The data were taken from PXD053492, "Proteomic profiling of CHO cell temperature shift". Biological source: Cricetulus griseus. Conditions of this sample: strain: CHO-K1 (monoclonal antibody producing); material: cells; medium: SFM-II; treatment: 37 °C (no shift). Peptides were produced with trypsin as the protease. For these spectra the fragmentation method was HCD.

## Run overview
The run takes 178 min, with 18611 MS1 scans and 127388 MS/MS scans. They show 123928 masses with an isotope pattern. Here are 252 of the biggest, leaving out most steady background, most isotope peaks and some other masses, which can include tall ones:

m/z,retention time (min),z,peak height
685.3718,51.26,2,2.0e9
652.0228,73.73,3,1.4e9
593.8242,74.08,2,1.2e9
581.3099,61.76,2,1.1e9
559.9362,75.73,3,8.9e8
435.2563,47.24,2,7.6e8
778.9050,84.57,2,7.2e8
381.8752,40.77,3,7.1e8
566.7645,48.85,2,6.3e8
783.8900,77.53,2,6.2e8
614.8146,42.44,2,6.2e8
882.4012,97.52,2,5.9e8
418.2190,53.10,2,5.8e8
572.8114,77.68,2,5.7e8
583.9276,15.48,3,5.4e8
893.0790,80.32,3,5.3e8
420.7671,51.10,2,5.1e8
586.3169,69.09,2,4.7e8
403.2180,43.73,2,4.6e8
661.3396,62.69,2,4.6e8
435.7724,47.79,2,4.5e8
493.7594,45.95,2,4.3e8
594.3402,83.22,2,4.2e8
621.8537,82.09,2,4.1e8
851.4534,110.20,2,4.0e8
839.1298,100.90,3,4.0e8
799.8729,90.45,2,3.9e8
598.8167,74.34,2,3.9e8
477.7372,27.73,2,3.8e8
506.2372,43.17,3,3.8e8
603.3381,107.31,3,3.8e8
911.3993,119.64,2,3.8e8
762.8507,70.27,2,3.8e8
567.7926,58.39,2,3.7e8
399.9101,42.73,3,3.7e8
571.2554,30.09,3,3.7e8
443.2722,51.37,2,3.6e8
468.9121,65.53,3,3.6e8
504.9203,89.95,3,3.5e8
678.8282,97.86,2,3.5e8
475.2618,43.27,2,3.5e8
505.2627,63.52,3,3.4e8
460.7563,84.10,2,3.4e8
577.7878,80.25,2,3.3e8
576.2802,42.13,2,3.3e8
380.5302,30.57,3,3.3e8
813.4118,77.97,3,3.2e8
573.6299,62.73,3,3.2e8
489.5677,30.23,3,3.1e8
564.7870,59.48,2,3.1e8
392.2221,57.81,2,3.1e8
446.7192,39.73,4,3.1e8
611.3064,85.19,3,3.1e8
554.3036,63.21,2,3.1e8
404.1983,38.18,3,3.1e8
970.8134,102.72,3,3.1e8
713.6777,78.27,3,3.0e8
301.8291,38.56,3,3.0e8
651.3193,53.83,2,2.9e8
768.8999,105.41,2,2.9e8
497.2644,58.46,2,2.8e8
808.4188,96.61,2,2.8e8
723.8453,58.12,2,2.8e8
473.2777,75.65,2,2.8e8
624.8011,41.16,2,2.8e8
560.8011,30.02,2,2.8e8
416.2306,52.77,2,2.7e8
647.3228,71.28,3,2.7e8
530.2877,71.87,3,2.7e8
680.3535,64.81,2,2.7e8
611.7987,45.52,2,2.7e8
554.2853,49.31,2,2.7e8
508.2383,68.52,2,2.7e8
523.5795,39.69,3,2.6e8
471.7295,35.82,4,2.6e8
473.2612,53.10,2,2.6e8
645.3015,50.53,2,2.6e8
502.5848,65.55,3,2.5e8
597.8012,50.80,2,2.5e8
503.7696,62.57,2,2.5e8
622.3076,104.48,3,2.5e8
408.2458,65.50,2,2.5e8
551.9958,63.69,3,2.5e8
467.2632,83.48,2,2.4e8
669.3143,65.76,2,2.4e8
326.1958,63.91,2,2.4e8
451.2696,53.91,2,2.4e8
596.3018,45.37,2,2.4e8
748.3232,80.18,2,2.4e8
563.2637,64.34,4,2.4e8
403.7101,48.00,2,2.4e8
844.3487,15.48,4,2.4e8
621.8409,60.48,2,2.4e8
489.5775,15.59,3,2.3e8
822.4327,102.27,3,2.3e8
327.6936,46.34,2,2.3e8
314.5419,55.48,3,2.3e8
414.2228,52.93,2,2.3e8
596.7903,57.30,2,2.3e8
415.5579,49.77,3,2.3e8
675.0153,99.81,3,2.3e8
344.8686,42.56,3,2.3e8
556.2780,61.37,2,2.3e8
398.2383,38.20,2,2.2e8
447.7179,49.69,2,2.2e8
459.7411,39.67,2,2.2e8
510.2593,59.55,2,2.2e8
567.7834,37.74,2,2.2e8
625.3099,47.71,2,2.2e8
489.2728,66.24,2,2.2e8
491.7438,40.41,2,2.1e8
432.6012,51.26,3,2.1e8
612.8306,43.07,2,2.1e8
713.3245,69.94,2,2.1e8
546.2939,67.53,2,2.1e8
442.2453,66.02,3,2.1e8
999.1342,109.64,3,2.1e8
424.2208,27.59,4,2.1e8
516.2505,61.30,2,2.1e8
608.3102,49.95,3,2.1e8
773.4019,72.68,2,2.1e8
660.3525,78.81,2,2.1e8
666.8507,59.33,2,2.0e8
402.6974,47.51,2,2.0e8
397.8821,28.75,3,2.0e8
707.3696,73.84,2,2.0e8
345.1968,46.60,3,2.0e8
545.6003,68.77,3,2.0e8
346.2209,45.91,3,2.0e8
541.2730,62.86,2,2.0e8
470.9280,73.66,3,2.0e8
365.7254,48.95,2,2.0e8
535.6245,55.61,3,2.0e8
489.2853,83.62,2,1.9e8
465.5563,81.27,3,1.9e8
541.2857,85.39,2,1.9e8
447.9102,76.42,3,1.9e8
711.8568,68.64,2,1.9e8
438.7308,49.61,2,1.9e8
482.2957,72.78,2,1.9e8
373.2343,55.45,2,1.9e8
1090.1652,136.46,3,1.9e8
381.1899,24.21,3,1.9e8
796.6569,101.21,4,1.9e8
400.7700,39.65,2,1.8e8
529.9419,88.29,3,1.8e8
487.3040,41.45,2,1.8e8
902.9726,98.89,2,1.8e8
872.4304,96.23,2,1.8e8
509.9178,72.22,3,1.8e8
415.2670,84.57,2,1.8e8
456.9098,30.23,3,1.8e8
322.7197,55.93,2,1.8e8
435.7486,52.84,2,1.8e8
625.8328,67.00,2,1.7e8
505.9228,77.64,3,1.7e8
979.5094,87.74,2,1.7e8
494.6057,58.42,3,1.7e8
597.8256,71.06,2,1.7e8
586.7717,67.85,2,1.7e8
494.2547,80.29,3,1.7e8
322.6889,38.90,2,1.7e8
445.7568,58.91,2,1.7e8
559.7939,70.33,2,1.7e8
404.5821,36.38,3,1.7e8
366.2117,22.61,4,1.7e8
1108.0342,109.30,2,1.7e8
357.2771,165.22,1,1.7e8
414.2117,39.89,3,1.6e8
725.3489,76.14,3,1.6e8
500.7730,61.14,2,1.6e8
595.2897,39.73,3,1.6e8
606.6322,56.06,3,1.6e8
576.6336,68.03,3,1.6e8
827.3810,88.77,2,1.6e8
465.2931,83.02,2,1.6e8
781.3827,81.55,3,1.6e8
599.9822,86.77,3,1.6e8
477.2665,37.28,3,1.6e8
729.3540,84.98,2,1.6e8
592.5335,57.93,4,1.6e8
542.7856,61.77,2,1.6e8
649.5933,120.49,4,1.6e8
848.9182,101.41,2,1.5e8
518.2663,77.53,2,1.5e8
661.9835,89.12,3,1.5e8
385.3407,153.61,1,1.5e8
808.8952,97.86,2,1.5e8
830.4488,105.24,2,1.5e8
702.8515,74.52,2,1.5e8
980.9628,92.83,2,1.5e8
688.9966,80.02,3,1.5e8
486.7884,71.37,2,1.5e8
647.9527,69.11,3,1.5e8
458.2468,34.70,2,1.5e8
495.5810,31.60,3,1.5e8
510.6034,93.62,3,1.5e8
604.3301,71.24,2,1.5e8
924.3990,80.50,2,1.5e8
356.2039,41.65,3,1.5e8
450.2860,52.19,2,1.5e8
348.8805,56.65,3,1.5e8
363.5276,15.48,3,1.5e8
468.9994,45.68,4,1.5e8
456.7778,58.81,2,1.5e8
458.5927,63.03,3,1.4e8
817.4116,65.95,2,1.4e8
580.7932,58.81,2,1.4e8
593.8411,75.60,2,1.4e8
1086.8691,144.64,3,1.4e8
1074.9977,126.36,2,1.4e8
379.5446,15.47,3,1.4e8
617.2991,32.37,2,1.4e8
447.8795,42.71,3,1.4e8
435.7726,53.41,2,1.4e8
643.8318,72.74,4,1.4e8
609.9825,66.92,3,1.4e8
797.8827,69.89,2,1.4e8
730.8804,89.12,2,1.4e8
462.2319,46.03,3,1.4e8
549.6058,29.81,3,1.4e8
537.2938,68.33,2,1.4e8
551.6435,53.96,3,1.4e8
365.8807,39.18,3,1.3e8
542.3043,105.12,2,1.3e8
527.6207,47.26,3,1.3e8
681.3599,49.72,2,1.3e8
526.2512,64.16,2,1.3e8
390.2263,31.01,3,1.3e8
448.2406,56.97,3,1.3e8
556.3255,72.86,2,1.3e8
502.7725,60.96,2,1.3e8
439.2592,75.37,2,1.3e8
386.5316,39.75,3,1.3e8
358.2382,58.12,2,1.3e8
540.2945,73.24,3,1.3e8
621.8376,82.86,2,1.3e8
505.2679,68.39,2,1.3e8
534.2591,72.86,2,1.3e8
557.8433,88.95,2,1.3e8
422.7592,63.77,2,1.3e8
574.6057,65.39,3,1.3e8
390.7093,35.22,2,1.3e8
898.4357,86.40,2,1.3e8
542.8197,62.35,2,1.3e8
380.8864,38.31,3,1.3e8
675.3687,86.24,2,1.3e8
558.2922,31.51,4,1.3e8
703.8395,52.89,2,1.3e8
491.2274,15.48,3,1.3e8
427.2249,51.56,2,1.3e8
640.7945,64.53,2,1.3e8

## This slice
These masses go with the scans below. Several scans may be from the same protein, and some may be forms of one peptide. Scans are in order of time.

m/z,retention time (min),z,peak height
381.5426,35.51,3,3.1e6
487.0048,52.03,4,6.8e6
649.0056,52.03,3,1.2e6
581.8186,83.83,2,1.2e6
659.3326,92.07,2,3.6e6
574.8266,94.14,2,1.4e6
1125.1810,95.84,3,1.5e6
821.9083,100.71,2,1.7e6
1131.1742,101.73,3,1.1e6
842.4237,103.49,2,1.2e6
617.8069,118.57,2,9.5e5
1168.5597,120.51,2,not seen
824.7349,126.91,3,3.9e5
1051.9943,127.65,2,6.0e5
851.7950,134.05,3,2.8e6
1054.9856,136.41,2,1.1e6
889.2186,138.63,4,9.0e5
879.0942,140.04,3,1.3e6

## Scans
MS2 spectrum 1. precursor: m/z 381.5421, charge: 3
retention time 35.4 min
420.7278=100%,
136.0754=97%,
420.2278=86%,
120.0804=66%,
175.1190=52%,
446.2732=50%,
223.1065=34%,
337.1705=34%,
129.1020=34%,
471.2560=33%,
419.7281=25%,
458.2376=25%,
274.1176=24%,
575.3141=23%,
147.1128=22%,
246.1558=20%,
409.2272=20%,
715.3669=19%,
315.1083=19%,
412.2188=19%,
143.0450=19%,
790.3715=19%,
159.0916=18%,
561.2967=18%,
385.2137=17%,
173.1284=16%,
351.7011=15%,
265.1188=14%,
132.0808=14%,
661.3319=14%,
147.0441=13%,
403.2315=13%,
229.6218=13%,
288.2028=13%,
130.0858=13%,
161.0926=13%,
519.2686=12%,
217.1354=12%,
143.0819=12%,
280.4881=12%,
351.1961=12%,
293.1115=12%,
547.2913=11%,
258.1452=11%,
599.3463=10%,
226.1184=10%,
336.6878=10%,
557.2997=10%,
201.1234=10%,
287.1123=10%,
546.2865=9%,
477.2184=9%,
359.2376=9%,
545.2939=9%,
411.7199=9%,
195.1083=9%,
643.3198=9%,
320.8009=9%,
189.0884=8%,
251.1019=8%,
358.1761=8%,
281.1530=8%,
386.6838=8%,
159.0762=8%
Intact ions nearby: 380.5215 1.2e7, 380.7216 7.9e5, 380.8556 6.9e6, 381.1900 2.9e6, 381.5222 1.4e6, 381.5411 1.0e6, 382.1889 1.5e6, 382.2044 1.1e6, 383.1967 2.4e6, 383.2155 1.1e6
Top candidate: NKDLPESALR
Reliability: secure
Protein: Bifunctional purine biosynthesis protein ATIC (Atic, G3I1V4)
Identified fragments:
ion	m/z
y1	175.1190
y2	288.2028
y3	359.2376
y4	446.2732
y5	575.3141
y6(2+)	336.6878
b3	358.1761
b4	471.2560
y5-H2O	557.2997
b2-NH3	226.1184

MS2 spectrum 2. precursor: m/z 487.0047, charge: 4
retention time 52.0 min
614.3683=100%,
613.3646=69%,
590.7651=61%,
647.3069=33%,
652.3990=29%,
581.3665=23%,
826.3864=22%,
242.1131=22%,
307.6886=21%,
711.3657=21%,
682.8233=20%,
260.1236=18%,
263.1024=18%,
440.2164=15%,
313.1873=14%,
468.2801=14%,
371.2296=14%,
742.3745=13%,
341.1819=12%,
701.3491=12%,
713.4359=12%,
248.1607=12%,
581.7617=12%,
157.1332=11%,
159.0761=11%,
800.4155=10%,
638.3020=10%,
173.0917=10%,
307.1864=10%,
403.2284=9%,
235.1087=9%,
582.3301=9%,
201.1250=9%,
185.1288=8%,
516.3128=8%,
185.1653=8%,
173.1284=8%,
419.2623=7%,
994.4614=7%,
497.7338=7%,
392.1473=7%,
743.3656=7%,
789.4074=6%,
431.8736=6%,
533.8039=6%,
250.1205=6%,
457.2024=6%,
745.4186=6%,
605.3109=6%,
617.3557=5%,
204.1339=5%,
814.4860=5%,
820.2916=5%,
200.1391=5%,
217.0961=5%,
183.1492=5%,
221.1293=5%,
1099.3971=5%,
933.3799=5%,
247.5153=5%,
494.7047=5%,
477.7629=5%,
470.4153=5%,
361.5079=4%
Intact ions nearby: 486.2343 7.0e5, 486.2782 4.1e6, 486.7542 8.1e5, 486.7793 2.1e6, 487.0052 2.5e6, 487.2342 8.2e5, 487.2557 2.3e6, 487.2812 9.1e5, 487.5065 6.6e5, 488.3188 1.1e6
Top candidate: KLEPLALGEDHHEDLTK
Reliability: secure
Protein: Deoxyhypusine synthase (Dhps, G3HCV7)
Identified fragments:
ion	m/z
y2	248.1607
y5	605.3109
y6	742.3745
y7(2+)	440.2164
y8	994.4614
y8(2+)	497.7338
y10(2+)	590.7651
y11(2+)	647.3069
y11(3+)	431.8736
y12(2+)	682.8233
b3	371.2296
b4	468.2801
b5	581.3665
b6	652.3990
y10-H2O(2+)	581.7617
y11-H2O(2+)	638.3020
Likely co-fragmented peptide: TGTVPLEVR (2+), giving b2 159.0761, b3 260.1236, y3 403.2284, y4 516.3128, y5 613.3646

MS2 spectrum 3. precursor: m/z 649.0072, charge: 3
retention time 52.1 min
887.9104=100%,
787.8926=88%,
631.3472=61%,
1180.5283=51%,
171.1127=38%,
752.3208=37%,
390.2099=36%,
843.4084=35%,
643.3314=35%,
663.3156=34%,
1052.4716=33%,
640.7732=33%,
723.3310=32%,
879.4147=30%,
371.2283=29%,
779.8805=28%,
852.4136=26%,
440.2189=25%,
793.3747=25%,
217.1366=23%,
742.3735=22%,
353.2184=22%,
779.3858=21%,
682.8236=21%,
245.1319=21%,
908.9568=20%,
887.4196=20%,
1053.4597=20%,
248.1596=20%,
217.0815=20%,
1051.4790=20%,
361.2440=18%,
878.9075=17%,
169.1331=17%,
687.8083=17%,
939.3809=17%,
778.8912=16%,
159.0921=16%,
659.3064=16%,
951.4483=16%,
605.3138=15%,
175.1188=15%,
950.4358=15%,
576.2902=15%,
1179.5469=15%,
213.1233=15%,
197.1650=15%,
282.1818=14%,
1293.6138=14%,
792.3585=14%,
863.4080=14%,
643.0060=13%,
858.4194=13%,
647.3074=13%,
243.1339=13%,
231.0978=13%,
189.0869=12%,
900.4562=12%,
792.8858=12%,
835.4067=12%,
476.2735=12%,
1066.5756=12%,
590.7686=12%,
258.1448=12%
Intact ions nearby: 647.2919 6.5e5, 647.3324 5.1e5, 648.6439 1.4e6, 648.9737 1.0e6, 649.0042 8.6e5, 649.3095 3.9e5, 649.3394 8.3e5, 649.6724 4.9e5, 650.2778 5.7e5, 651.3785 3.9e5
Same neutral mass as scan 2, in a different charge state and at about the same time. The peaks in common include scan 2's b3, y2, y5, y6, y7(2+), y10(2+), y11(2+) and y12(2+).
Top candidate: KLEPLALGEDHHEDLTK
Reliability: secure
Protein: Deoxyhypusine synthase (Dhps, G3HCV7)
Identified fragments:
ion	m/z
y2	248.1596
y3	361.2440
y4	476.2735
y5	605.3138
y6	742.3735
y7(2+)	440.2189
y10	1180.5283
y10(2+)	590.7686
y11	1293.6138
y11(2+)	647.3074
y12(2+)	682.8236
y14(2+)	787.8926
y15(2+)	852.4136
y16(2+)	908.9568
b3	371.2283
b10	1066.5756
b14(2+)	792.8858
y14-H2O(2+)	778.8912
y14-NH3(2+)	779.3858
y15-H2O(2+)	843.4084
b3-H2O	353.2184
b5-H2O(2+)	282.1818
precursor-H2O(3+)	643.0060
precursor-NH3(3+)	643.3314
LG internal	171.1127
LE internal	243.1339
y14-NH3(2+) isotope	779.8805

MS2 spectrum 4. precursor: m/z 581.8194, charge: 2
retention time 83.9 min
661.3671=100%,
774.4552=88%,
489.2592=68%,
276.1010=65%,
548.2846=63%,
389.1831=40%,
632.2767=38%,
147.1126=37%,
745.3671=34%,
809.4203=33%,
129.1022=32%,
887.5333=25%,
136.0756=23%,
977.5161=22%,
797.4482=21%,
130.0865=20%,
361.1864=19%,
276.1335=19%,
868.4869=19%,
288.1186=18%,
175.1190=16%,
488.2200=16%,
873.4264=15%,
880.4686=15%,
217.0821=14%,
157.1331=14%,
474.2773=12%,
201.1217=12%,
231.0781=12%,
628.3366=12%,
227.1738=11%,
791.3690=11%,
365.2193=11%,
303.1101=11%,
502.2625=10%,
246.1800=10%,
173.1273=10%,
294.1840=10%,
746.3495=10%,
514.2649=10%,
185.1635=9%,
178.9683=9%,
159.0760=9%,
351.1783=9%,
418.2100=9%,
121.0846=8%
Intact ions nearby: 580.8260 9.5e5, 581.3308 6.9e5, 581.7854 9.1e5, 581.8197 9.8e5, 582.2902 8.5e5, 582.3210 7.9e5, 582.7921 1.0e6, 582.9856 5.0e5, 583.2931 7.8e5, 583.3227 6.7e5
Top candidate: SGMIILGGGMVK
Reliability: secure
Protein: Deoxyhypusine synthase (Dhps, G3HCV7)
Identified fragments:
ion	m/z
y1	147.1126
y2	246.1800
y6	548.2846
y7	661.3671
y8	774.4552
y9	887.5333
b3	276.1010
b4	389.1831
b5	502.2625
y1-H2O	129.1022
y1-NH3	130.0865
a4	361.1864
II internal	227.1738
GGGM internal	303.1101

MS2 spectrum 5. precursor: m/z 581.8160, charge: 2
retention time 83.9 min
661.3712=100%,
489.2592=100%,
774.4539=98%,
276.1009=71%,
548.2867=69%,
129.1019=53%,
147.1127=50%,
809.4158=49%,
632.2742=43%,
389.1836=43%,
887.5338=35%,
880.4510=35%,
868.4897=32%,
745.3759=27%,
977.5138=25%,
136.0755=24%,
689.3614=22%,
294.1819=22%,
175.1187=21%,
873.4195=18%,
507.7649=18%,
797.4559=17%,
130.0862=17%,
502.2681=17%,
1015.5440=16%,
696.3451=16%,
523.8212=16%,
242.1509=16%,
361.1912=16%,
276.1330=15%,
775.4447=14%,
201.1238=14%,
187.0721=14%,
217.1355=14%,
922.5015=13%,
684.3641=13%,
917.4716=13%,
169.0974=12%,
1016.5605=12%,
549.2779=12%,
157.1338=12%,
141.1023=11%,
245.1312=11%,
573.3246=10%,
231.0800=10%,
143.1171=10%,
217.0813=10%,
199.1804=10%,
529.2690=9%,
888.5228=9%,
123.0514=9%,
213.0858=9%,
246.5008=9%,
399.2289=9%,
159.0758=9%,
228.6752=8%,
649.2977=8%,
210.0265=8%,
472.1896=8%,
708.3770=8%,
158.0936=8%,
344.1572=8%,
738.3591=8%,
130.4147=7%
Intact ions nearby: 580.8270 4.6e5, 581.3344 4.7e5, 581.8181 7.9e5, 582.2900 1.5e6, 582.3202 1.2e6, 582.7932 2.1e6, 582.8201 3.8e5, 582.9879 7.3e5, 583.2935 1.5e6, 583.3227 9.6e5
Same precursor as scan 4 and at about the same time. Shared peaks include that scan's b3, b4, b5, y1, y6, y7, y8 and y9.
Top candidate: SGMIILGGGMVK
Reliability: secure
Protein: Deoxyhypusine synthase (Dhps, G3HCV7)
Identified fragments:
ion	m/z
y1	147.1127
y6	548.2867
y7	661.3712
y8	774.4539
y9	887.5338
b3	276.1009
b4	389.1836
b5	502.2681
y1-H2O	129.1019
y1-NH3	130.0862
a4	361.1912

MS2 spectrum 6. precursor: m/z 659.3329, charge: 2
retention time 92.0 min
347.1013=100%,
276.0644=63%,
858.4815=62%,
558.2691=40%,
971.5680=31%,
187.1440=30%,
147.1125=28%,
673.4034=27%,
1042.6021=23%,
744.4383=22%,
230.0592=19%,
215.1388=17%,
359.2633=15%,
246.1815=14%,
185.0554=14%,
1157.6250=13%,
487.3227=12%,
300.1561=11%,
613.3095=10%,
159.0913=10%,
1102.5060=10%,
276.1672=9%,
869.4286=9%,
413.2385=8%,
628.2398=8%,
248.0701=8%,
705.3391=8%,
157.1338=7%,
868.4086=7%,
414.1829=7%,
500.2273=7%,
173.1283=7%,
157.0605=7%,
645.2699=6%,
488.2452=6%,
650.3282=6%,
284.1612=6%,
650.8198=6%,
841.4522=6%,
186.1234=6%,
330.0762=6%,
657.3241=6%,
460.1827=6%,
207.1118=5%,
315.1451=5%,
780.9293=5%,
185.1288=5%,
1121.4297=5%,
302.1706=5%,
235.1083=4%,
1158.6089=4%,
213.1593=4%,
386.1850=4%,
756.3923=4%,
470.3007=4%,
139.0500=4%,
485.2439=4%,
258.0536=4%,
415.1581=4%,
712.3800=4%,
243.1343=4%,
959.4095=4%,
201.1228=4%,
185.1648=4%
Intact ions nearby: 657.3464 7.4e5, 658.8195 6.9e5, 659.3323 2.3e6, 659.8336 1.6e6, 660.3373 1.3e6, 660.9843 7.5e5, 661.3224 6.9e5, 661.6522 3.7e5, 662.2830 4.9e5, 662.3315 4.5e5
Top candidate: C[Carbamidomethyl]DALNAWQLVK
Reliability: secure
Protein: Bifunctional purine biosynthesis protein ATIC (Atic, G3I1V4)
Identified fragments:
ion	m/z
y1	147.1125
y2	246.1815
y3	359.2633
y4	487.3227
y5	673.4034
y6	744.4383
y7	858.4815
y8	971.5680
y9	1042.6021
y10	1157.6250
b2	276.0644
b3	347.1013
b4	460.1827
b6	645.2699
b8	959.4095
y4-NH3	470.3007
y7-NH3	841.4522
b2-H2O	258.0536
b6-NH3	628.2398
a2	248.0701
precursor-H2O(2+)	650.3282
precursor-NH3(2+)	650.8198
AL-CO internal	157.1338
AL internal	185.1288
LV-CO internal	185.1648
LV internal	213.1593
DAL internal	300.1561
WQ internal	315.1451
NAWQ internal	500.2273
immonium W	159.0913

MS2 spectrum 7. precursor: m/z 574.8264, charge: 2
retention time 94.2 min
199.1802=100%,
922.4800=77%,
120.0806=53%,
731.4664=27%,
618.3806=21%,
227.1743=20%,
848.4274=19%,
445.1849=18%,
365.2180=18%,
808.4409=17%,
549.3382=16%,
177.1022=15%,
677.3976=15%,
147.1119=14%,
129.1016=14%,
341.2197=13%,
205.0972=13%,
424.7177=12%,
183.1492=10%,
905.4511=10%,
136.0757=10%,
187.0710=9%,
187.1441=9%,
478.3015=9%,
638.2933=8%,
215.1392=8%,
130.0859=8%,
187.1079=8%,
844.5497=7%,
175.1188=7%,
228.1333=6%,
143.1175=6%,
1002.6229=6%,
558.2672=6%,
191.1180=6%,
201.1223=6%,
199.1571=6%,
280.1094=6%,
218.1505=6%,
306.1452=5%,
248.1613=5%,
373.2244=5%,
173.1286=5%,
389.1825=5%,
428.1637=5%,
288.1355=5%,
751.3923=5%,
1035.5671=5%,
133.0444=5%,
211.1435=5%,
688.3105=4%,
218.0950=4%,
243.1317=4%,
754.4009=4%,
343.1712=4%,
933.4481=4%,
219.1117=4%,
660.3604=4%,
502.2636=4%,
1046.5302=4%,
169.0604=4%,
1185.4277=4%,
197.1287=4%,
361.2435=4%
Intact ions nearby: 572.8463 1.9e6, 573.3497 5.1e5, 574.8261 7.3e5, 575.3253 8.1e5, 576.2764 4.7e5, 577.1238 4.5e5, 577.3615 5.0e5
Top candidate: LINMQAIFAK
Reliability: secure
Protein: Deoxyhypusine synthase (Dhps, G3HCV7)
Identified fragments:
ion	m/z
y1	147.1119
y2	218.1505
y3	365.2180
y4	478.3015
y5	549.3382
y6	677.3976
y7	808.4409
y8	922.4800
y9	1035.5671
b2	227.1743
b3	341.2197
y1-H2O	129.1016
y1-NH3	130.0859
y2-NH3	201.1223
y6-NH3	660.3604
y8-NH3	905.4511
a2	199.1802
FA-CO internal	191.1180
FA internal	219.1117
IN internal	228.1333
NMQA internal	445.1849
immonium F	120.0806

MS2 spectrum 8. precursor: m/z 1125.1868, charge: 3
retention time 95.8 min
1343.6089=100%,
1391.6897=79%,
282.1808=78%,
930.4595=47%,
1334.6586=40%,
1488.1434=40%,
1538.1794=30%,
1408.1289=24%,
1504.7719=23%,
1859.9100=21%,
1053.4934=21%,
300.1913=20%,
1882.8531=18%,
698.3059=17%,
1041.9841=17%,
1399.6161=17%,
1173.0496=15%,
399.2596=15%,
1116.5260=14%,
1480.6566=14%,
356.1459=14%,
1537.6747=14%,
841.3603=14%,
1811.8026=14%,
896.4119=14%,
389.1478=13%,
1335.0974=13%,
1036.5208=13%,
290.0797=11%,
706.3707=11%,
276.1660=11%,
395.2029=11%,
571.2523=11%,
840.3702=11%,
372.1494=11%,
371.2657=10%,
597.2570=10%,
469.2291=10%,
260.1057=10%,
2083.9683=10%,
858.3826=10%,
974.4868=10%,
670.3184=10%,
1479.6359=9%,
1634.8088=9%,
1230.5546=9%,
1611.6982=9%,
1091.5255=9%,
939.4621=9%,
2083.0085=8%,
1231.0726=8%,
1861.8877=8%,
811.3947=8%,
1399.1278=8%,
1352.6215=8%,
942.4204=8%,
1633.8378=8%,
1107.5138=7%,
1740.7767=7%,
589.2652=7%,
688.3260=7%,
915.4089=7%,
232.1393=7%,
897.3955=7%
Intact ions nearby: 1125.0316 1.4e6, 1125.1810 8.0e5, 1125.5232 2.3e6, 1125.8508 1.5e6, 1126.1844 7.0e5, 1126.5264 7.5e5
Top candidate: VTVVC[Carbamidomethyl]EPEDYVTVAAEMQNSDSKDTSLETR
Reliability: secure
Protein: Bifunctional purine biosynthesis protein ATIC (Atic, G3I1V4)
Identified fragments:
ion	m/z
y2	276.1660
y6	706.3707
y9	1036.5208
y12	1352.6215
y15	1740.7767
y16	1811.8026
y17	1882.8531
y19(2+)	1041.9841
y20(2+)	1091.5255
y21(2+)	1173.0496
y22(2+)	1230.5546
y24(2+)	1343.6089
y25(2+)	1408.1289
y26(2+)	1488.1434
y27(2+)	1537.6747
b3	300.1913
b4	399.2596
b6	688.3260
y16-H2O(2+)	897.3955
y24-NH3(2+)	1335.0974
y25-H2O(2+)	1399.1278
y25-NH3(2+)	1399.6161
y26-NH3(2+)	1479.6359
b3-H2O	282.1808
b6-H2O	670.3184
b8-H2O	896.4119
a4	371.2657
VC[Carbamidomethyl] internal	260.1057
C[Carbamidomethyl]E internal	290.0797
EPE internal	356.1459
VC[Carbamidomethyl]E internal	389.1478
y27(2+) isotope	1538.1794
Likely co-fragmented peptide: SNTSPEELGPLANQLTSDYGR (2+), giving y2 232.1393, y3 395.2029, y5 597.2570, y6 698.3059, y7 811.3947, b8 858.3826, b9 915.4089, y9 1053.4934, y12 1334.6586, y13 1391.6897, y14 1504.7719, y17 1859.9100

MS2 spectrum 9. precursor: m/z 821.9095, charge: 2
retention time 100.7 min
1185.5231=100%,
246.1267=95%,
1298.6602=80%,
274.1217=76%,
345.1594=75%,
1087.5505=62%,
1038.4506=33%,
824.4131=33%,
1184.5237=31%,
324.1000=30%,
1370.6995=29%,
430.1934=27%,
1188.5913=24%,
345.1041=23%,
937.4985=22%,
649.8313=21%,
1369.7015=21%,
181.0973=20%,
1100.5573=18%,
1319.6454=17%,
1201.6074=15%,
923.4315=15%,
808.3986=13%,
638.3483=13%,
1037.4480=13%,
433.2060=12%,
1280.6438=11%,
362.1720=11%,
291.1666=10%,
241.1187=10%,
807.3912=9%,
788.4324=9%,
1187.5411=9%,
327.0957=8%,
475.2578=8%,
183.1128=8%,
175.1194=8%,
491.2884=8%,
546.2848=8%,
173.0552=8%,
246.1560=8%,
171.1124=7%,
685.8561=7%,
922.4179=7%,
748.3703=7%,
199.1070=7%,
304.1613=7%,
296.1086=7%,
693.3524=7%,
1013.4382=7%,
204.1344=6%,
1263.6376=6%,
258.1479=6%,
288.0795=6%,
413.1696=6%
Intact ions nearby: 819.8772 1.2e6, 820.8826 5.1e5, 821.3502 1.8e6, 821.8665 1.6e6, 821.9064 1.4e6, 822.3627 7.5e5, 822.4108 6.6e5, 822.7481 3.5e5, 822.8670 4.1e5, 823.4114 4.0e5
Top candidate: C[Carbamidomethyl]LAPTYLGEFSLSGK
Reliability: secure
Protein: Deoxyhypusine synthase (Dhps, G3HCV7)
Identified fragments:
ion	m/z
y2	204.1344
y3	291.1666
y5	491.2884
y6	638.3483
y8	824.4131
y9	937.4985
y10	1100.5573
y11	1201.6074
y12	1298.6602
y12(2+)	649.8313
y13	1369.7015
b2	274.1217
b3	345.1594
y8-NH3	807.3912
y12-H2O	1280.6438
a2	246.1267
LG internal	171.1124
PT-H2O internal	181.0973
PT internal	199.1070
PTY internal	362.1720
PTYL internal	475.2578
y13 isotope	1370.6995
Likely co-fragmented peptide: GDDGIFDDNFIEER (2+), giving b2 173.0552, y1 175.1194, y2 304.1613, b4 345.1041, y3 433.2060, y4 546.2848, y5 693.3524, y8 1037.4480, y9 1184.5237

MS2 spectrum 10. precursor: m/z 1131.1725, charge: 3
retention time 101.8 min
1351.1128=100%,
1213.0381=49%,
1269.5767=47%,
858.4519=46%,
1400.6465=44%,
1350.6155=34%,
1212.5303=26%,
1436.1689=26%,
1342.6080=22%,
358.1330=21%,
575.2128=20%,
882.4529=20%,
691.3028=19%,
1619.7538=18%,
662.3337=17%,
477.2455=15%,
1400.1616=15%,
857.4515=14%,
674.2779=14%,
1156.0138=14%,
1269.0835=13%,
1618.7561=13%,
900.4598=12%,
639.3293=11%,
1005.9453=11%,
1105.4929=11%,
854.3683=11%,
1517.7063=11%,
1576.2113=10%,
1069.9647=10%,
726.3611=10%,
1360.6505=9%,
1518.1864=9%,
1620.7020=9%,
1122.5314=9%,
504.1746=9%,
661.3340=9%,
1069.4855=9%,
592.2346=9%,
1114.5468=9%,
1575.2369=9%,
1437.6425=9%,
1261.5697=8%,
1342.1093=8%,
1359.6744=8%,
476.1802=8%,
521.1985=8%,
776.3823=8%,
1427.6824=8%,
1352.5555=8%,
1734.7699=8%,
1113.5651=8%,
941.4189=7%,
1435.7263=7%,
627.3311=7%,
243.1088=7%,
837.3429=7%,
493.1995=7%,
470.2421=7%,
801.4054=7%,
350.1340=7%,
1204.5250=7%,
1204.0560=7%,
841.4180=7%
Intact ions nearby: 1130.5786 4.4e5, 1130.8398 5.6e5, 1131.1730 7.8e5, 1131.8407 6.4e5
Top candidate: unknown

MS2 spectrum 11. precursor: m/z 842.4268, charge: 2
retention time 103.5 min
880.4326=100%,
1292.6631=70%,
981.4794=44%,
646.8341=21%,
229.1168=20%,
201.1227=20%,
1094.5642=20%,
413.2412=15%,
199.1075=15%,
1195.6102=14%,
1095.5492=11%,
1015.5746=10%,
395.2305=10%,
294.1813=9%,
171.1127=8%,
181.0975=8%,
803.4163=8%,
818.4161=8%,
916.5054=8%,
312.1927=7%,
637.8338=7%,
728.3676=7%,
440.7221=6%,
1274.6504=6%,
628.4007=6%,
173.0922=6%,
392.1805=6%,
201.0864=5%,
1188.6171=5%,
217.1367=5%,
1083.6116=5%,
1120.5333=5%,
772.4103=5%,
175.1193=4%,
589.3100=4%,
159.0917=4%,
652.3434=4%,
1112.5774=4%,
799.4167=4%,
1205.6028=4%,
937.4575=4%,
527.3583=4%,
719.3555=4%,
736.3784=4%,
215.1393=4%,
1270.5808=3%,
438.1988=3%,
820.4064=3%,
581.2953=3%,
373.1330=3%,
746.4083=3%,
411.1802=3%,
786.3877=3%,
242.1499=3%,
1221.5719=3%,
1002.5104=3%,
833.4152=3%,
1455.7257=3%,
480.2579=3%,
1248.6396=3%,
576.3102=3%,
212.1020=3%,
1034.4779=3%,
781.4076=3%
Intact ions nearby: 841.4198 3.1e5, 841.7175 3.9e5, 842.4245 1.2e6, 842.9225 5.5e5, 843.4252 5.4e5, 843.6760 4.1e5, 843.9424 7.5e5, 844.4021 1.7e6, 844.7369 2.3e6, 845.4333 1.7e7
Top candidate: DLYPTLTPMATAYAR
Reliability: secure
Protein: Bifunctional purine biosynthesis protein ATIC (Atic, G3I1V4)
Identified fragments:
ion	m/z
y1	175.1193
y4	480.2579
y6	652.3434
y8	880.4326
y8(2+)	440.7221
y9	981.4794
y10	1094.5642
y11	1195.6102
y12	1292.6631
y12(2+)	646.8341
y13	1455.7257
y13(2+)	728.3676
b2	229.1168
b3	392.1805
y11-H2O(2+)	589.3100
y12-H2O	1274.6504
y12-H2O(2+)	637.8338
y13-H2O(2+)	719.3555
a2	201.1227
precursor-H2O(2+)	833.4152
PT-CO internal	171.1127
AT internal	173.0922
PT-H2O internal	181.0975
PT internal	199.1075
TL internal	215.1393
PTL-H2O internal	294.1813
PTL internal	312.1927
PTLT internal	413.2412

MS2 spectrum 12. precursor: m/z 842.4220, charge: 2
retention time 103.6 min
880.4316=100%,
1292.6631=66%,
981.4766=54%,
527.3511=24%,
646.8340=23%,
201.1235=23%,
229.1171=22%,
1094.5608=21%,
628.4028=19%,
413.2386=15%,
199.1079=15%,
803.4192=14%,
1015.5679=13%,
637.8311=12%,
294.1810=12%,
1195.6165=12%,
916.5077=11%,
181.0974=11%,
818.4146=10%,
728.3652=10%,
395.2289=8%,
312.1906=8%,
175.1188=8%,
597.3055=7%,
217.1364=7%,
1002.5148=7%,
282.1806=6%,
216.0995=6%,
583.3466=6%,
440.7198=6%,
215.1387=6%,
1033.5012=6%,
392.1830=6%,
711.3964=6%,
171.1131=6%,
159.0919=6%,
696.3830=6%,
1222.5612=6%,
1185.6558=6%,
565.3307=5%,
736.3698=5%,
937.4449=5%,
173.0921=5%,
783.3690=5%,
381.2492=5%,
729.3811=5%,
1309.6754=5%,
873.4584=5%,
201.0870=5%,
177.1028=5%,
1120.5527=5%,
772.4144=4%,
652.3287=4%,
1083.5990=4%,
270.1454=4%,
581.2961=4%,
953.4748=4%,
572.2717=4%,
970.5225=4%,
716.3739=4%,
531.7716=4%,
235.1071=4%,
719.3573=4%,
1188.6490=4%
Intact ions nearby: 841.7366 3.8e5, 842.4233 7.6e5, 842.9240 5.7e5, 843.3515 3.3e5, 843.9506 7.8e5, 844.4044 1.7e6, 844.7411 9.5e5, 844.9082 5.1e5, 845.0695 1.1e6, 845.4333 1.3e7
Same precursor as scan 11 and at about the same time. The peaks in common include that scan's y8, y8(2+), y9, y10, y11, y12, y12(2+) and y13(2+).
Top candidate: DLYPTLTPMATAYAR
Reliability: secure
Protein: Bifunctional purine biosynthesis protein ATIC (Atic, G3I1V4)
Identified fragments:
ion	m/z
y1	175.1188
y5	581.2961
y6	652.3287
y7	783.3690
y8	880.4316
y8(2+)	440.7198
y9	981.4766
y10	1094.5608
y11	1195.6165
y12	1292.6631
y12(2+)	646.8340
y13(2+)	728.3652
b2	229.1171
b3	392.1830
y12-H2O(2+)	637.8311
y13-H2O(2+)	719.3573
b5-H2O	572.2717
a2	201.1235
PT-CO internal	171.1131
AT internal	173.0921
PT-H2O internal	181.0974
PT internal	199.1079
TL internal	215.1387
AY internal	235.1071
PTL-H2O internal	294.1810
PTL internal	312.1906
PTLT internal	413.2386

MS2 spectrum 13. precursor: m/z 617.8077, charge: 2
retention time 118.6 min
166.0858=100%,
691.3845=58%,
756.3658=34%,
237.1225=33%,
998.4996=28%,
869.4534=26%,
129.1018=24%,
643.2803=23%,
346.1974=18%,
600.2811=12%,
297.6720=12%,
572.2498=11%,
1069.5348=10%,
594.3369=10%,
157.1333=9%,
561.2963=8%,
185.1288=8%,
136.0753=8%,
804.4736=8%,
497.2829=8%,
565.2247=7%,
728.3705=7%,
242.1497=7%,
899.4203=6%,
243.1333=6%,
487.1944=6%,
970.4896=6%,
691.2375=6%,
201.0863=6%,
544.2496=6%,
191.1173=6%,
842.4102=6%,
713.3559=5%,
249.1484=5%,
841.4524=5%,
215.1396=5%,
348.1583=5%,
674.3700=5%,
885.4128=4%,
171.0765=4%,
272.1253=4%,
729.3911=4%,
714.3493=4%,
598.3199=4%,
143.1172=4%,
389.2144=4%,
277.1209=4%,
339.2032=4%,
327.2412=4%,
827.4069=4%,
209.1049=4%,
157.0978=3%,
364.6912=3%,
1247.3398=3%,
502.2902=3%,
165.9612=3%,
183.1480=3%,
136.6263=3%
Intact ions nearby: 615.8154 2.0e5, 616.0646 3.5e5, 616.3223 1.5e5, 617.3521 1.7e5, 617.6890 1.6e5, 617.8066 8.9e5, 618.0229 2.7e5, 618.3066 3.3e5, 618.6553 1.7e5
Top candidate: GVDYHALLEAF
Reliability: secure
Protein: Deoxyhypusine synthase (Dhps, G3HCV7)
Identified fragments:
ion	m/z
y1	166.0858
y2	237.1225
b2	157.0978
b3	272.1253
b5	572.2498
b6	643.2803
b7	756.3658
b8	869.4534
b9	998.4996
b10	1069.5348
y3-H2O	348.1583
a2	129.1018
a5	544.2496
a7	728.3705
AL-CO internal	157.1333
AL internal	185.1288
EA internal	201.0863
HA internal	209.1049
LE-CO internal	215.1396
LE internal	243.1333
DYHA internal	487.1944
immonium Y	136.0753

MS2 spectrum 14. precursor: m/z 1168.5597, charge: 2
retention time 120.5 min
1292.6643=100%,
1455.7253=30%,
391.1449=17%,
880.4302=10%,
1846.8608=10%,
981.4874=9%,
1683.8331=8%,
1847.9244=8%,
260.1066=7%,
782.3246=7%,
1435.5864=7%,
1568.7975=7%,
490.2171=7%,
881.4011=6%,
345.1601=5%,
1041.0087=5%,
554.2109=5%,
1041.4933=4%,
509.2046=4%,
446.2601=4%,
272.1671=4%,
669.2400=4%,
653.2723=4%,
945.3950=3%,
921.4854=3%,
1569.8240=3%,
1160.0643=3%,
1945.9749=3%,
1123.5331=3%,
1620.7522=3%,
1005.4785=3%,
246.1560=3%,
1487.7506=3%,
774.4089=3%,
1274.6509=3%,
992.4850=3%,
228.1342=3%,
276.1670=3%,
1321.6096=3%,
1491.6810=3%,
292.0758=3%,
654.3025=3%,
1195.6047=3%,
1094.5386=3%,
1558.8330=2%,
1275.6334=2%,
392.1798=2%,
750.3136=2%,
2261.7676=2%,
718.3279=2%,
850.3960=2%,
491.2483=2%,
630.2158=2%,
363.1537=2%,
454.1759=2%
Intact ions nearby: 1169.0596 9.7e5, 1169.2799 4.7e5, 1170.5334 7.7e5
Compared with scan 11, this peptide measures about 652.27 Da heavier. The peaks in common include scan 11's y8, y9, y11, y12 and y13. Moved by the same mass: scan 11's b2 to 881.4011 (b7 here).
Top candidate: VC[Carbamidomethyl]MVYDLYPTLTPMATAYAR
Reliability: secure
Protein: Bifunctional purine biosynthesis protein ATIC (Atic, G3I1V4)
Identified fragments:
ion	m/z
y2	246.1560
y8	880.4302
y9	981.4874
y11	1195.6047
y12	1292.6643
y13	1455.7253
y14	1568.7975
y15	1683.8331
y17	1945.9749
b2	260.1066
b3	391.1449
b4	490.2171
b5	653.2723
b7	881.4011
y12-H2O	1274.6509
y12-NH3	1275.6334
a3	363.1537
precursor-NH3(2+)	1160.0643
C[Carbamidomethyl]M internal	292.0758
YDL internal	392.1798
VYDL internal	491.2483
MVYD internal	509.2046
C[Carbamidomethyl]MVY internal	554.2109

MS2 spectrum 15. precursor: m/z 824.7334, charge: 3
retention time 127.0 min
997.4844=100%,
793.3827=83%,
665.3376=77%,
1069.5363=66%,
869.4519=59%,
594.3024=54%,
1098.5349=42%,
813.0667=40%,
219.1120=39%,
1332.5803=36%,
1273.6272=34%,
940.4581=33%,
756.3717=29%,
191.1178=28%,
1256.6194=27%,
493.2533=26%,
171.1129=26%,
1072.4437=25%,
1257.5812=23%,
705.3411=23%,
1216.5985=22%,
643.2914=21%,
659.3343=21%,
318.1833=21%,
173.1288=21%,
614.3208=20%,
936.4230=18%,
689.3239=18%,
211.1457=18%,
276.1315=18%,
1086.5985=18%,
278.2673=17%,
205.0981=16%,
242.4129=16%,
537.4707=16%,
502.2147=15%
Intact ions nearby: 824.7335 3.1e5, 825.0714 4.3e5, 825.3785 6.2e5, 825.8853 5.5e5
Compared with scan 13, the neutral mass is about 1237.58 Da heavier. The peaks in common include that scan's b6, b7, b8 and b10.
Top candidate: GVDYHALLEAFGTTGFQATNFGR
Reliability: secure
Protein: Deoxyhypusine synthase (Dhps, G3HCV7)
Identified fragments:
ion	m/z
y4	493.2533
y5	594.3024
y6	665.3376
y7	793.3827
y8	940.4581
y9	997.4844
y10	1098.5349
y12	1256.6194
b6	643.2914
b7	756.3717
b8	869.4519
b10	1069.5363
b11	1216.5985
b12	1273.6272
AF-CO internal	191.1178
FG internal	205.0981
AF internal	219.1120

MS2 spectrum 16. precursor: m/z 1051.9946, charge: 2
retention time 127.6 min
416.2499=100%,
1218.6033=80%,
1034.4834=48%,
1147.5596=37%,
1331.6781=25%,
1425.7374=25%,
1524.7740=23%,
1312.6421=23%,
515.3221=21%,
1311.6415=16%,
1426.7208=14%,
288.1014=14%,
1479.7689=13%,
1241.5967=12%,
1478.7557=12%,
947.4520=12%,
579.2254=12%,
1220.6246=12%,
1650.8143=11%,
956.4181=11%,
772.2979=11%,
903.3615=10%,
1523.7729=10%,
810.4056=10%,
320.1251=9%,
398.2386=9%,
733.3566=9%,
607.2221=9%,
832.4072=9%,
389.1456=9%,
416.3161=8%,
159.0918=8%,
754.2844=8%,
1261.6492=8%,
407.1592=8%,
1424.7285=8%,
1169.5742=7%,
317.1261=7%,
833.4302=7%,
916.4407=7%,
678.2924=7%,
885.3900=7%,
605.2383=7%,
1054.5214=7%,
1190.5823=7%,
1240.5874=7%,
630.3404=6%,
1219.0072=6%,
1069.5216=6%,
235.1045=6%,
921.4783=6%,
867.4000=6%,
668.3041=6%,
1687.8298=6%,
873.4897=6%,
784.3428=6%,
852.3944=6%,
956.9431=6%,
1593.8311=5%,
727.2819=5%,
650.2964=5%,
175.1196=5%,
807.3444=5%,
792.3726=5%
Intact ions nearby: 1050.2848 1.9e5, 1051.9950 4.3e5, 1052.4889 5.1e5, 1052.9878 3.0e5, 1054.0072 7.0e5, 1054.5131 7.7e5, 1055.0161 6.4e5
Top candidate: MSSFGDFIALSDVCDVPTAK
Reliability: secure
Protein: Bifunctional purine biosynthesis protein ATIC (Atic, G3I1V4)
Identified fragments:
ion	m/z
y4	416.2499
y5	515.3221
y6	630.3404
y7	733.3566
y8	832.4072
y9	947.4520
y10	1034.4834
y11	1147.5596
y12	1218.6033
y13	1331.6781
y14	1478.7557
y16	1650.8143
b7	772.2979
b8	885.3900
b9	956.4181
b10	1069.5216
y4-H2O	398.2386
b3-H2O	288.1014
b6-H2O	607.2221
b7-H2O	754.2844
FGD internal	320.1251
SFGD internal	407.1592
y14 isotope	1479.7689

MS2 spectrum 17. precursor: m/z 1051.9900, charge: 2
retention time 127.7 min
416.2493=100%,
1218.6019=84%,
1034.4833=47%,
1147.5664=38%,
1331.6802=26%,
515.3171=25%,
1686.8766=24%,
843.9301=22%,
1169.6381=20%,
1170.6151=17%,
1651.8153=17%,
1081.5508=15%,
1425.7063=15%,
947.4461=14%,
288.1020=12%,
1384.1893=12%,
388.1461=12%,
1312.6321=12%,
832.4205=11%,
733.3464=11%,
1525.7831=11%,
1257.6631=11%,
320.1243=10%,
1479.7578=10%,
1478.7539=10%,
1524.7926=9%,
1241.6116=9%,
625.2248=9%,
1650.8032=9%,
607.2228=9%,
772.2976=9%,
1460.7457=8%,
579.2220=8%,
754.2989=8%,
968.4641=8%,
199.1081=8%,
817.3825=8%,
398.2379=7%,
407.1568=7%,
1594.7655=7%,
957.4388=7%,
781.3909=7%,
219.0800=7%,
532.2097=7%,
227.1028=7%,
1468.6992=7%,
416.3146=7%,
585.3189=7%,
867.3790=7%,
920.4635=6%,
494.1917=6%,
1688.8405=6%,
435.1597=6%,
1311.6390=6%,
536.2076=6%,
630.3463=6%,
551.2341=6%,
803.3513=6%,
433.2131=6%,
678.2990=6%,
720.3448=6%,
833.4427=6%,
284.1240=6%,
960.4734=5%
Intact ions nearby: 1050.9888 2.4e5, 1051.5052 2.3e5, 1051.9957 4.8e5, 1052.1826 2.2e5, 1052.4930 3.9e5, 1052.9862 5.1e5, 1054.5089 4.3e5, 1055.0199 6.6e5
The same precursor as scan 16 and at about the same time. The peaks in common include that scan's y8, y9, y10, y11, y12, y13, y14 and y16.
Top candidate: MSSFGDFIALSDVCDVPTAK
Reliability: secure
Protein: Bifunctional purine biosynthesis protein ATIC (Atic, G3I1V4)
Identified fragments:
ion	m/z
y4	416.2493
y5	515.3171
y6	630.3463
y7	733.3464
y8	832.4205
y9	947.4461
y10	1034.4833
y11	1147.5664
y12	1218.6019
y13	1331.6802
y14	1478.7539
y16	1650.8032
b2	219.0800
b6	625.2248
b7	772.2976
y4-H2O	398.2379
y14-H2O	1460.7457
y16-NH3(2+)	817.3825
b3-H2O	288.1020
b6-H2O	607.2228
b8-H2O	867.3790
PT internal	199.1081
FGD internal	320.1243
SFGD internal	407.1568
y14 isotope	1479.7578
y16 isotope	1651.8153

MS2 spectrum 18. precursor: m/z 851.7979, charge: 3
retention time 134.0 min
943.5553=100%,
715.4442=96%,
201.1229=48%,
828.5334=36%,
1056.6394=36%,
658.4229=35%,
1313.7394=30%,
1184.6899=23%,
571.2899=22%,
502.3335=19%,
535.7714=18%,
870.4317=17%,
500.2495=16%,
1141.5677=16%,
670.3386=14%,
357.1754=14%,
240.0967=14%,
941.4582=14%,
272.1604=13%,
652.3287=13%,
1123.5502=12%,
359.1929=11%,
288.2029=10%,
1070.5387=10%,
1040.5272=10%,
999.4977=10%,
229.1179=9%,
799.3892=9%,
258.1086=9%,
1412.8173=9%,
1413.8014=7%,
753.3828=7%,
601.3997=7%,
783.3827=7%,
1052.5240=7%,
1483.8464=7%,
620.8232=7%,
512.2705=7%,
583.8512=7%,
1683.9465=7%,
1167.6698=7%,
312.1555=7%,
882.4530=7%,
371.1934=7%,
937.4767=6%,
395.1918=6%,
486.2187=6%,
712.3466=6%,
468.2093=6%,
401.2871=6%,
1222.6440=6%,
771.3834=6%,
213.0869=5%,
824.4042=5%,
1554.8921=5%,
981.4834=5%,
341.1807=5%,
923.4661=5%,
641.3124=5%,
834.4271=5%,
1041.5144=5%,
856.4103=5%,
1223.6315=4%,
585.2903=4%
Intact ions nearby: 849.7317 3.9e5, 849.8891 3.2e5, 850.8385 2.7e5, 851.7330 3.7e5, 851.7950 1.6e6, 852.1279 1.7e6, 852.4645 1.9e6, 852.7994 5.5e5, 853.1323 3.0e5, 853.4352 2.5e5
Top candidate: TVASPDVTVEAAVEQIDIGGVTLLR
Reliability: secure
Protein: Bifunctional purine biosynthesis protein ATIC (Atic, G3I1V4)
Identified fragments:
ion	m/z
y2	288.2029
y3	401.2871
y4	502.3335
y5	601.3997
y6	658.4229
y7	715.4442
y8	828.5334
y9	943.5553
y10	1056.6394
y11	1184.6899
y12	1313.7394
y13	1412.8173
y14	1483.8464
y15	1554.8921
b2	201.1229
b3	272.1604
b4	359.1929
b7	670.3386
b8	771.3834
b10	999.4977
b11	1070.5387
b12	1141.5677
y11-NH3	1167.6698
y11-H2O(2+)	583.8512
b4-H2O	341.1807
b7-H2O	652.3287
b8-H2O	753.3828
b10-H2O	981.4834
b11-H2O	1052.5240
PD internal	213.0869
VE internal	229.1179
EQ-H2O internal	240.0967
EQ internal	258.1086
PDV internal	312.1555
VEQ internal	357.1754
EQI internal	371.1934
EQID internal	486.2187
PDVTV internal	512.2705
PDVTVE internal	641.3124

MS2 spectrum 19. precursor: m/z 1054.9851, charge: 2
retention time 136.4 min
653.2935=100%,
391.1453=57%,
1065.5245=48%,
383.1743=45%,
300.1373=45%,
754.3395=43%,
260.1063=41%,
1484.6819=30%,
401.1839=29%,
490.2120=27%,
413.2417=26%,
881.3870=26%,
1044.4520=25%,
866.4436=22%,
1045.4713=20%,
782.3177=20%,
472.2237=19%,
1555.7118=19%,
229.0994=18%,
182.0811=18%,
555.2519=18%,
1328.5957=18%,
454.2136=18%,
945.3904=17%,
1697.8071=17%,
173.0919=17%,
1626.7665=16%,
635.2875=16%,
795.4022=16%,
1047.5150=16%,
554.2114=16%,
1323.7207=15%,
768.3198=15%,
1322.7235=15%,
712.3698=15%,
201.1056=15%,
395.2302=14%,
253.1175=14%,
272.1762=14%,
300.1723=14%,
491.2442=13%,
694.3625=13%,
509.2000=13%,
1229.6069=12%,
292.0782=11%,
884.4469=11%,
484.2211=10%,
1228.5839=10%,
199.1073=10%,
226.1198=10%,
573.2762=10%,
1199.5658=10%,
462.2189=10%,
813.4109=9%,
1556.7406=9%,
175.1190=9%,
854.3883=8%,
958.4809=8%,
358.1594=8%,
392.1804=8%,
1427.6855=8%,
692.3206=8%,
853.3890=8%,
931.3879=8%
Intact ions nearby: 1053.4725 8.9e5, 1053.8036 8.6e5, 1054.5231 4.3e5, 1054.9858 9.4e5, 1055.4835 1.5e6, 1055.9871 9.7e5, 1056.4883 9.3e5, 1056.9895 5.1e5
Against scan 14, the neutral mass is about 227.15 Da lighter. Recurring here: that scan's b2, b3, b4 and b7. Moved by the same mass: scan 14's y8 to 653.2935 (y6 here), y9 to 754.3395 (y7 here), y12 to 1065.5245 (y10 here), y13 to 1228.5839 (y11 here).
Top candidate: VC[Carbamidomethyl]MVYDLYPTLTPMATAY
Reliability: secure
Protein: Bifunctional purine biosynthesis protein ATIC (Atic, G3I1V4)
Identified fragments:
ion	m/z
y1	182.0811
y2	253.1175
y6	653.2935
y7	754.3395
y10	1065.5245
y11	1228.5839
b2	260.1063
b3	391.1453
b4	490.2120
b7	881.3870
b8	1044.4520
y6-H2O	635.2875
y10-H2O	1047.5150
a4	462.2189
a7	853.3890
PMA internal	300.1373
YDL internal	392.1804
TPMA internal	401.1839
PMATA internal	472.2237
C[Carbamidomethyl]MVY internal	554.2114
a7 isotope	854.3883

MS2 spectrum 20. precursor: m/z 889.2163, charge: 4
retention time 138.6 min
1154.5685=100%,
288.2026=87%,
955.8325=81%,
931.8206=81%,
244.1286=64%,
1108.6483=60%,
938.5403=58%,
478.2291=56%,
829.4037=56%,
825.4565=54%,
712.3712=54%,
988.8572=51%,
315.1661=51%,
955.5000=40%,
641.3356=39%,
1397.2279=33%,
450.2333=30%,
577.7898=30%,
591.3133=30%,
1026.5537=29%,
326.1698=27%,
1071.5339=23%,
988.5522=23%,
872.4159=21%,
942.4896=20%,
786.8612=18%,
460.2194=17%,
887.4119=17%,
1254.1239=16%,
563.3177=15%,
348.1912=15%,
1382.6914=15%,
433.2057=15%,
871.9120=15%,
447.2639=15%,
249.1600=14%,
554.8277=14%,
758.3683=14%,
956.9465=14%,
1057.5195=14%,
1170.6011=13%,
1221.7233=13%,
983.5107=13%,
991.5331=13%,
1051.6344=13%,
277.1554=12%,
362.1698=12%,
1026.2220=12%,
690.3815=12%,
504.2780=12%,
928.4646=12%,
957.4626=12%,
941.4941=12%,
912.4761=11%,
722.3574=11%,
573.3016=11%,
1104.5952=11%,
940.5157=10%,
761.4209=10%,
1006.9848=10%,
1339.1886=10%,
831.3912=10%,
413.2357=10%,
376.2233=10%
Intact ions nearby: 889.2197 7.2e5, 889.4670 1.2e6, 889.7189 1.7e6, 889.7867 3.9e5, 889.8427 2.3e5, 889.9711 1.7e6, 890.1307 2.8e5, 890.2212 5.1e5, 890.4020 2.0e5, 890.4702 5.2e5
Top candidate: SGVAYIVAPSGSAADKVVIEACDELGIILAHTDLR
Reliability: secure
Protein: Bifunctional purine biosynthesis protein ATIC (Atic, G3I1V4)
Identified fragments:
ion	m/z
y2	288.2026
y4	504.2780
y5	641.3356
y6	712.3712
y7	825.4565
y7(2+)	413.2357
y8	938.5403
y9	1051.6344
y10	1108.6483
y10(2+)	554.8277
y11	1221.7233
y17(2+)	941.4941
y20(2+)	1104.5952
y27(2+)	1397.2279
y27(3+)	931.8206
y28(3+)	955.5000
y30(3+)	1026.2220
b3	244.1286
b4	315.1661
b5	478.2291
b6	591.3133
b7	690.3815
b8	761.4209
b5-H2O	460.2194
b6-H2O	573.3016
a5	450.2333
a6	563.3177
YI-CO internal	249.1600
YI internal	277.1554
AYI internal	348.1912
YIV internal	376.2233
y28(3+) isotope	955.8325
y30(3+) isotope	1026.5537

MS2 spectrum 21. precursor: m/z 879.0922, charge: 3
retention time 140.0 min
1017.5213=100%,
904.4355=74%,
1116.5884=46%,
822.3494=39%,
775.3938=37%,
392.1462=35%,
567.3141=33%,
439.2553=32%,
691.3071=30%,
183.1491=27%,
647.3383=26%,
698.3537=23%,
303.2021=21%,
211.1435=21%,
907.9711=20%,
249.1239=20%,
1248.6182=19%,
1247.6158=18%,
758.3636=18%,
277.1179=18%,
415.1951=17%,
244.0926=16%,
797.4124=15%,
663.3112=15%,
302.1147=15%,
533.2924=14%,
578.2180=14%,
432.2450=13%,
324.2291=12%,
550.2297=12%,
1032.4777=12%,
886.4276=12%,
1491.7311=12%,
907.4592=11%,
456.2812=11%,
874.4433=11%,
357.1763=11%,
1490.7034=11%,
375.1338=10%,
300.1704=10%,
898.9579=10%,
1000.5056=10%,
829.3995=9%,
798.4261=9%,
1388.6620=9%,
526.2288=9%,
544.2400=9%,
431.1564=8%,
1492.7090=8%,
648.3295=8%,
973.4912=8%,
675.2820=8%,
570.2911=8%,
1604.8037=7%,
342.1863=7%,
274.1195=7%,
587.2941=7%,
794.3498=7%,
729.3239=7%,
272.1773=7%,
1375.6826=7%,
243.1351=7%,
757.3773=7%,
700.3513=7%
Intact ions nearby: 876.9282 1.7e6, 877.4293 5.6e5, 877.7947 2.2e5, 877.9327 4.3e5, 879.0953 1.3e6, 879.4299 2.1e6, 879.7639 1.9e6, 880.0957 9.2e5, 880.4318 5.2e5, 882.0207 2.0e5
Top candidate: FEDWLMPILDQMVLEQNTEGVK
Reliability: secure
Protein: Deoxyhypusine synthase (Dhps, G3HCV7)
Identified fragments:
ion	m/z
y3	303.2021
y4	432.2450
y5	533.2924
y6	647.3383
y7	775.3938
y8	904.4355
y9	1017.5213
y10	1116.5884
y11	1247.6158
y12	1375.6826
y13	1490.7034
y16(2+)	907.4592
b2	277.1179
b3	392.1462
b4	578.2180
b5	691.3071
b6	822.3494
b8	1032.4777
b11	1388.6620
y7-H2O	757.3773
y7-NH3	758.3636
y8-H2O	886.4276
y9-NH3	1000.5056
y16-NH3(2+)	898.9579
a2	249.1239
a4	550.2297
a5	663.3112
a6	794.3498
PI-CO internal	183.1491
PI internal	211.1435
LE internal	243.1351
DQ internal	244.0926
WL-CO internal	272.1773
DW-CO internal	274.1195
WL internal	300.1704
DW internal	302.1147
PIL internal	324.2291
LMP internal	342.1863
LDQ internal	357.1763
DQM internal	375.1338
DWL internal	415.1951
EDW internal	431.1564
PILD internal	439.2553
EDWL internal	544.2400
PILDQ internal	567.3141
PILDQM internal	698.3537
y11 isotope	1248.6182

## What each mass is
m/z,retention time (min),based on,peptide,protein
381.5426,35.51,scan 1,NKDLPESALR,Atic
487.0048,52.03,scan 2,KLEPLALGEDHHEDLTK,Dhps
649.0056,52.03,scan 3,KLEPLALGEDHHEDLTK,Dhps
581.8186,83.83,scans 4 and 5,SGMIILGGGMVK,Dhps
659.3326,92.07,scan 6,C[Carbamidomethyl]DALNAWQLVK,Atic
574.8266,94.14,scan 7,LINMQAIFAK,Dhps
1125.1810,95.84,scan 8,VTVVC[Carbamidomethyl]EPEDYVTVAAEMQNSDSKDTSLETR,Atic
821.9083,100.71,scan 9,C[Carbamidomethyl]LAPTYLGEFSLSGK,Dhps
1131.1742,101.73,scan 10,unassigned,-
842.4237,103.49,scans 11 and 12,DLYPTLTPMATAYAR,Atic
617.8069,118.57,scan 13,GVDYHALLEAF,Dhps
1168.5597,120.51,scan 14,VC[Carbamidomethyl]MVYDLYPTLTPMATAYAR,Atic
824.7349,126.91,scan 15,GVDYHALLEAFGTTGFQATNFGR,Dhps
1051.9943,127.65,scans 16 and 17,MSSFGDFIALSDVCDVPTAK,Atic
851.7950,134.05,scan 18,TVASPDVTVEAAVEQIDIGGVTLLR,Atic
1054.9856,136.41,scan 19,VC[Carbamidomethyl]MVYDLYPTLTPMATAY,Atic
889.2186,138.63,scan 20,SGVAYIVAPSGSAADKVVIEACDELGIILAHTDLR,Atic
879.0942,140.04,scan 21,FEDWLMPILDQMVLEQNTEGVK,Dhps

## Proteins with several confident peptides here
- Scans 1, 6, 8, 11, 12, 14, 16, 17, 18, 19 and 20: 9 peptides of Bifunctional purine biosynthesis protein ATIC (Atic, G3I1V4). These scans cover residues 109-133, 142-171, 241-251, 286-305, 312-331, 407-416 and 554-588 of its 592 residues.
- Scans 2, 3, 4, 5, 7, 9, 13, 15 and 21: 7 peptides of Deoxyhypusine synthase (Dhps, G3HCV7). These scans cover residues 39-61, 73-89, 142-156, 179-200, 265-274 and 276-287 of its 369 residues.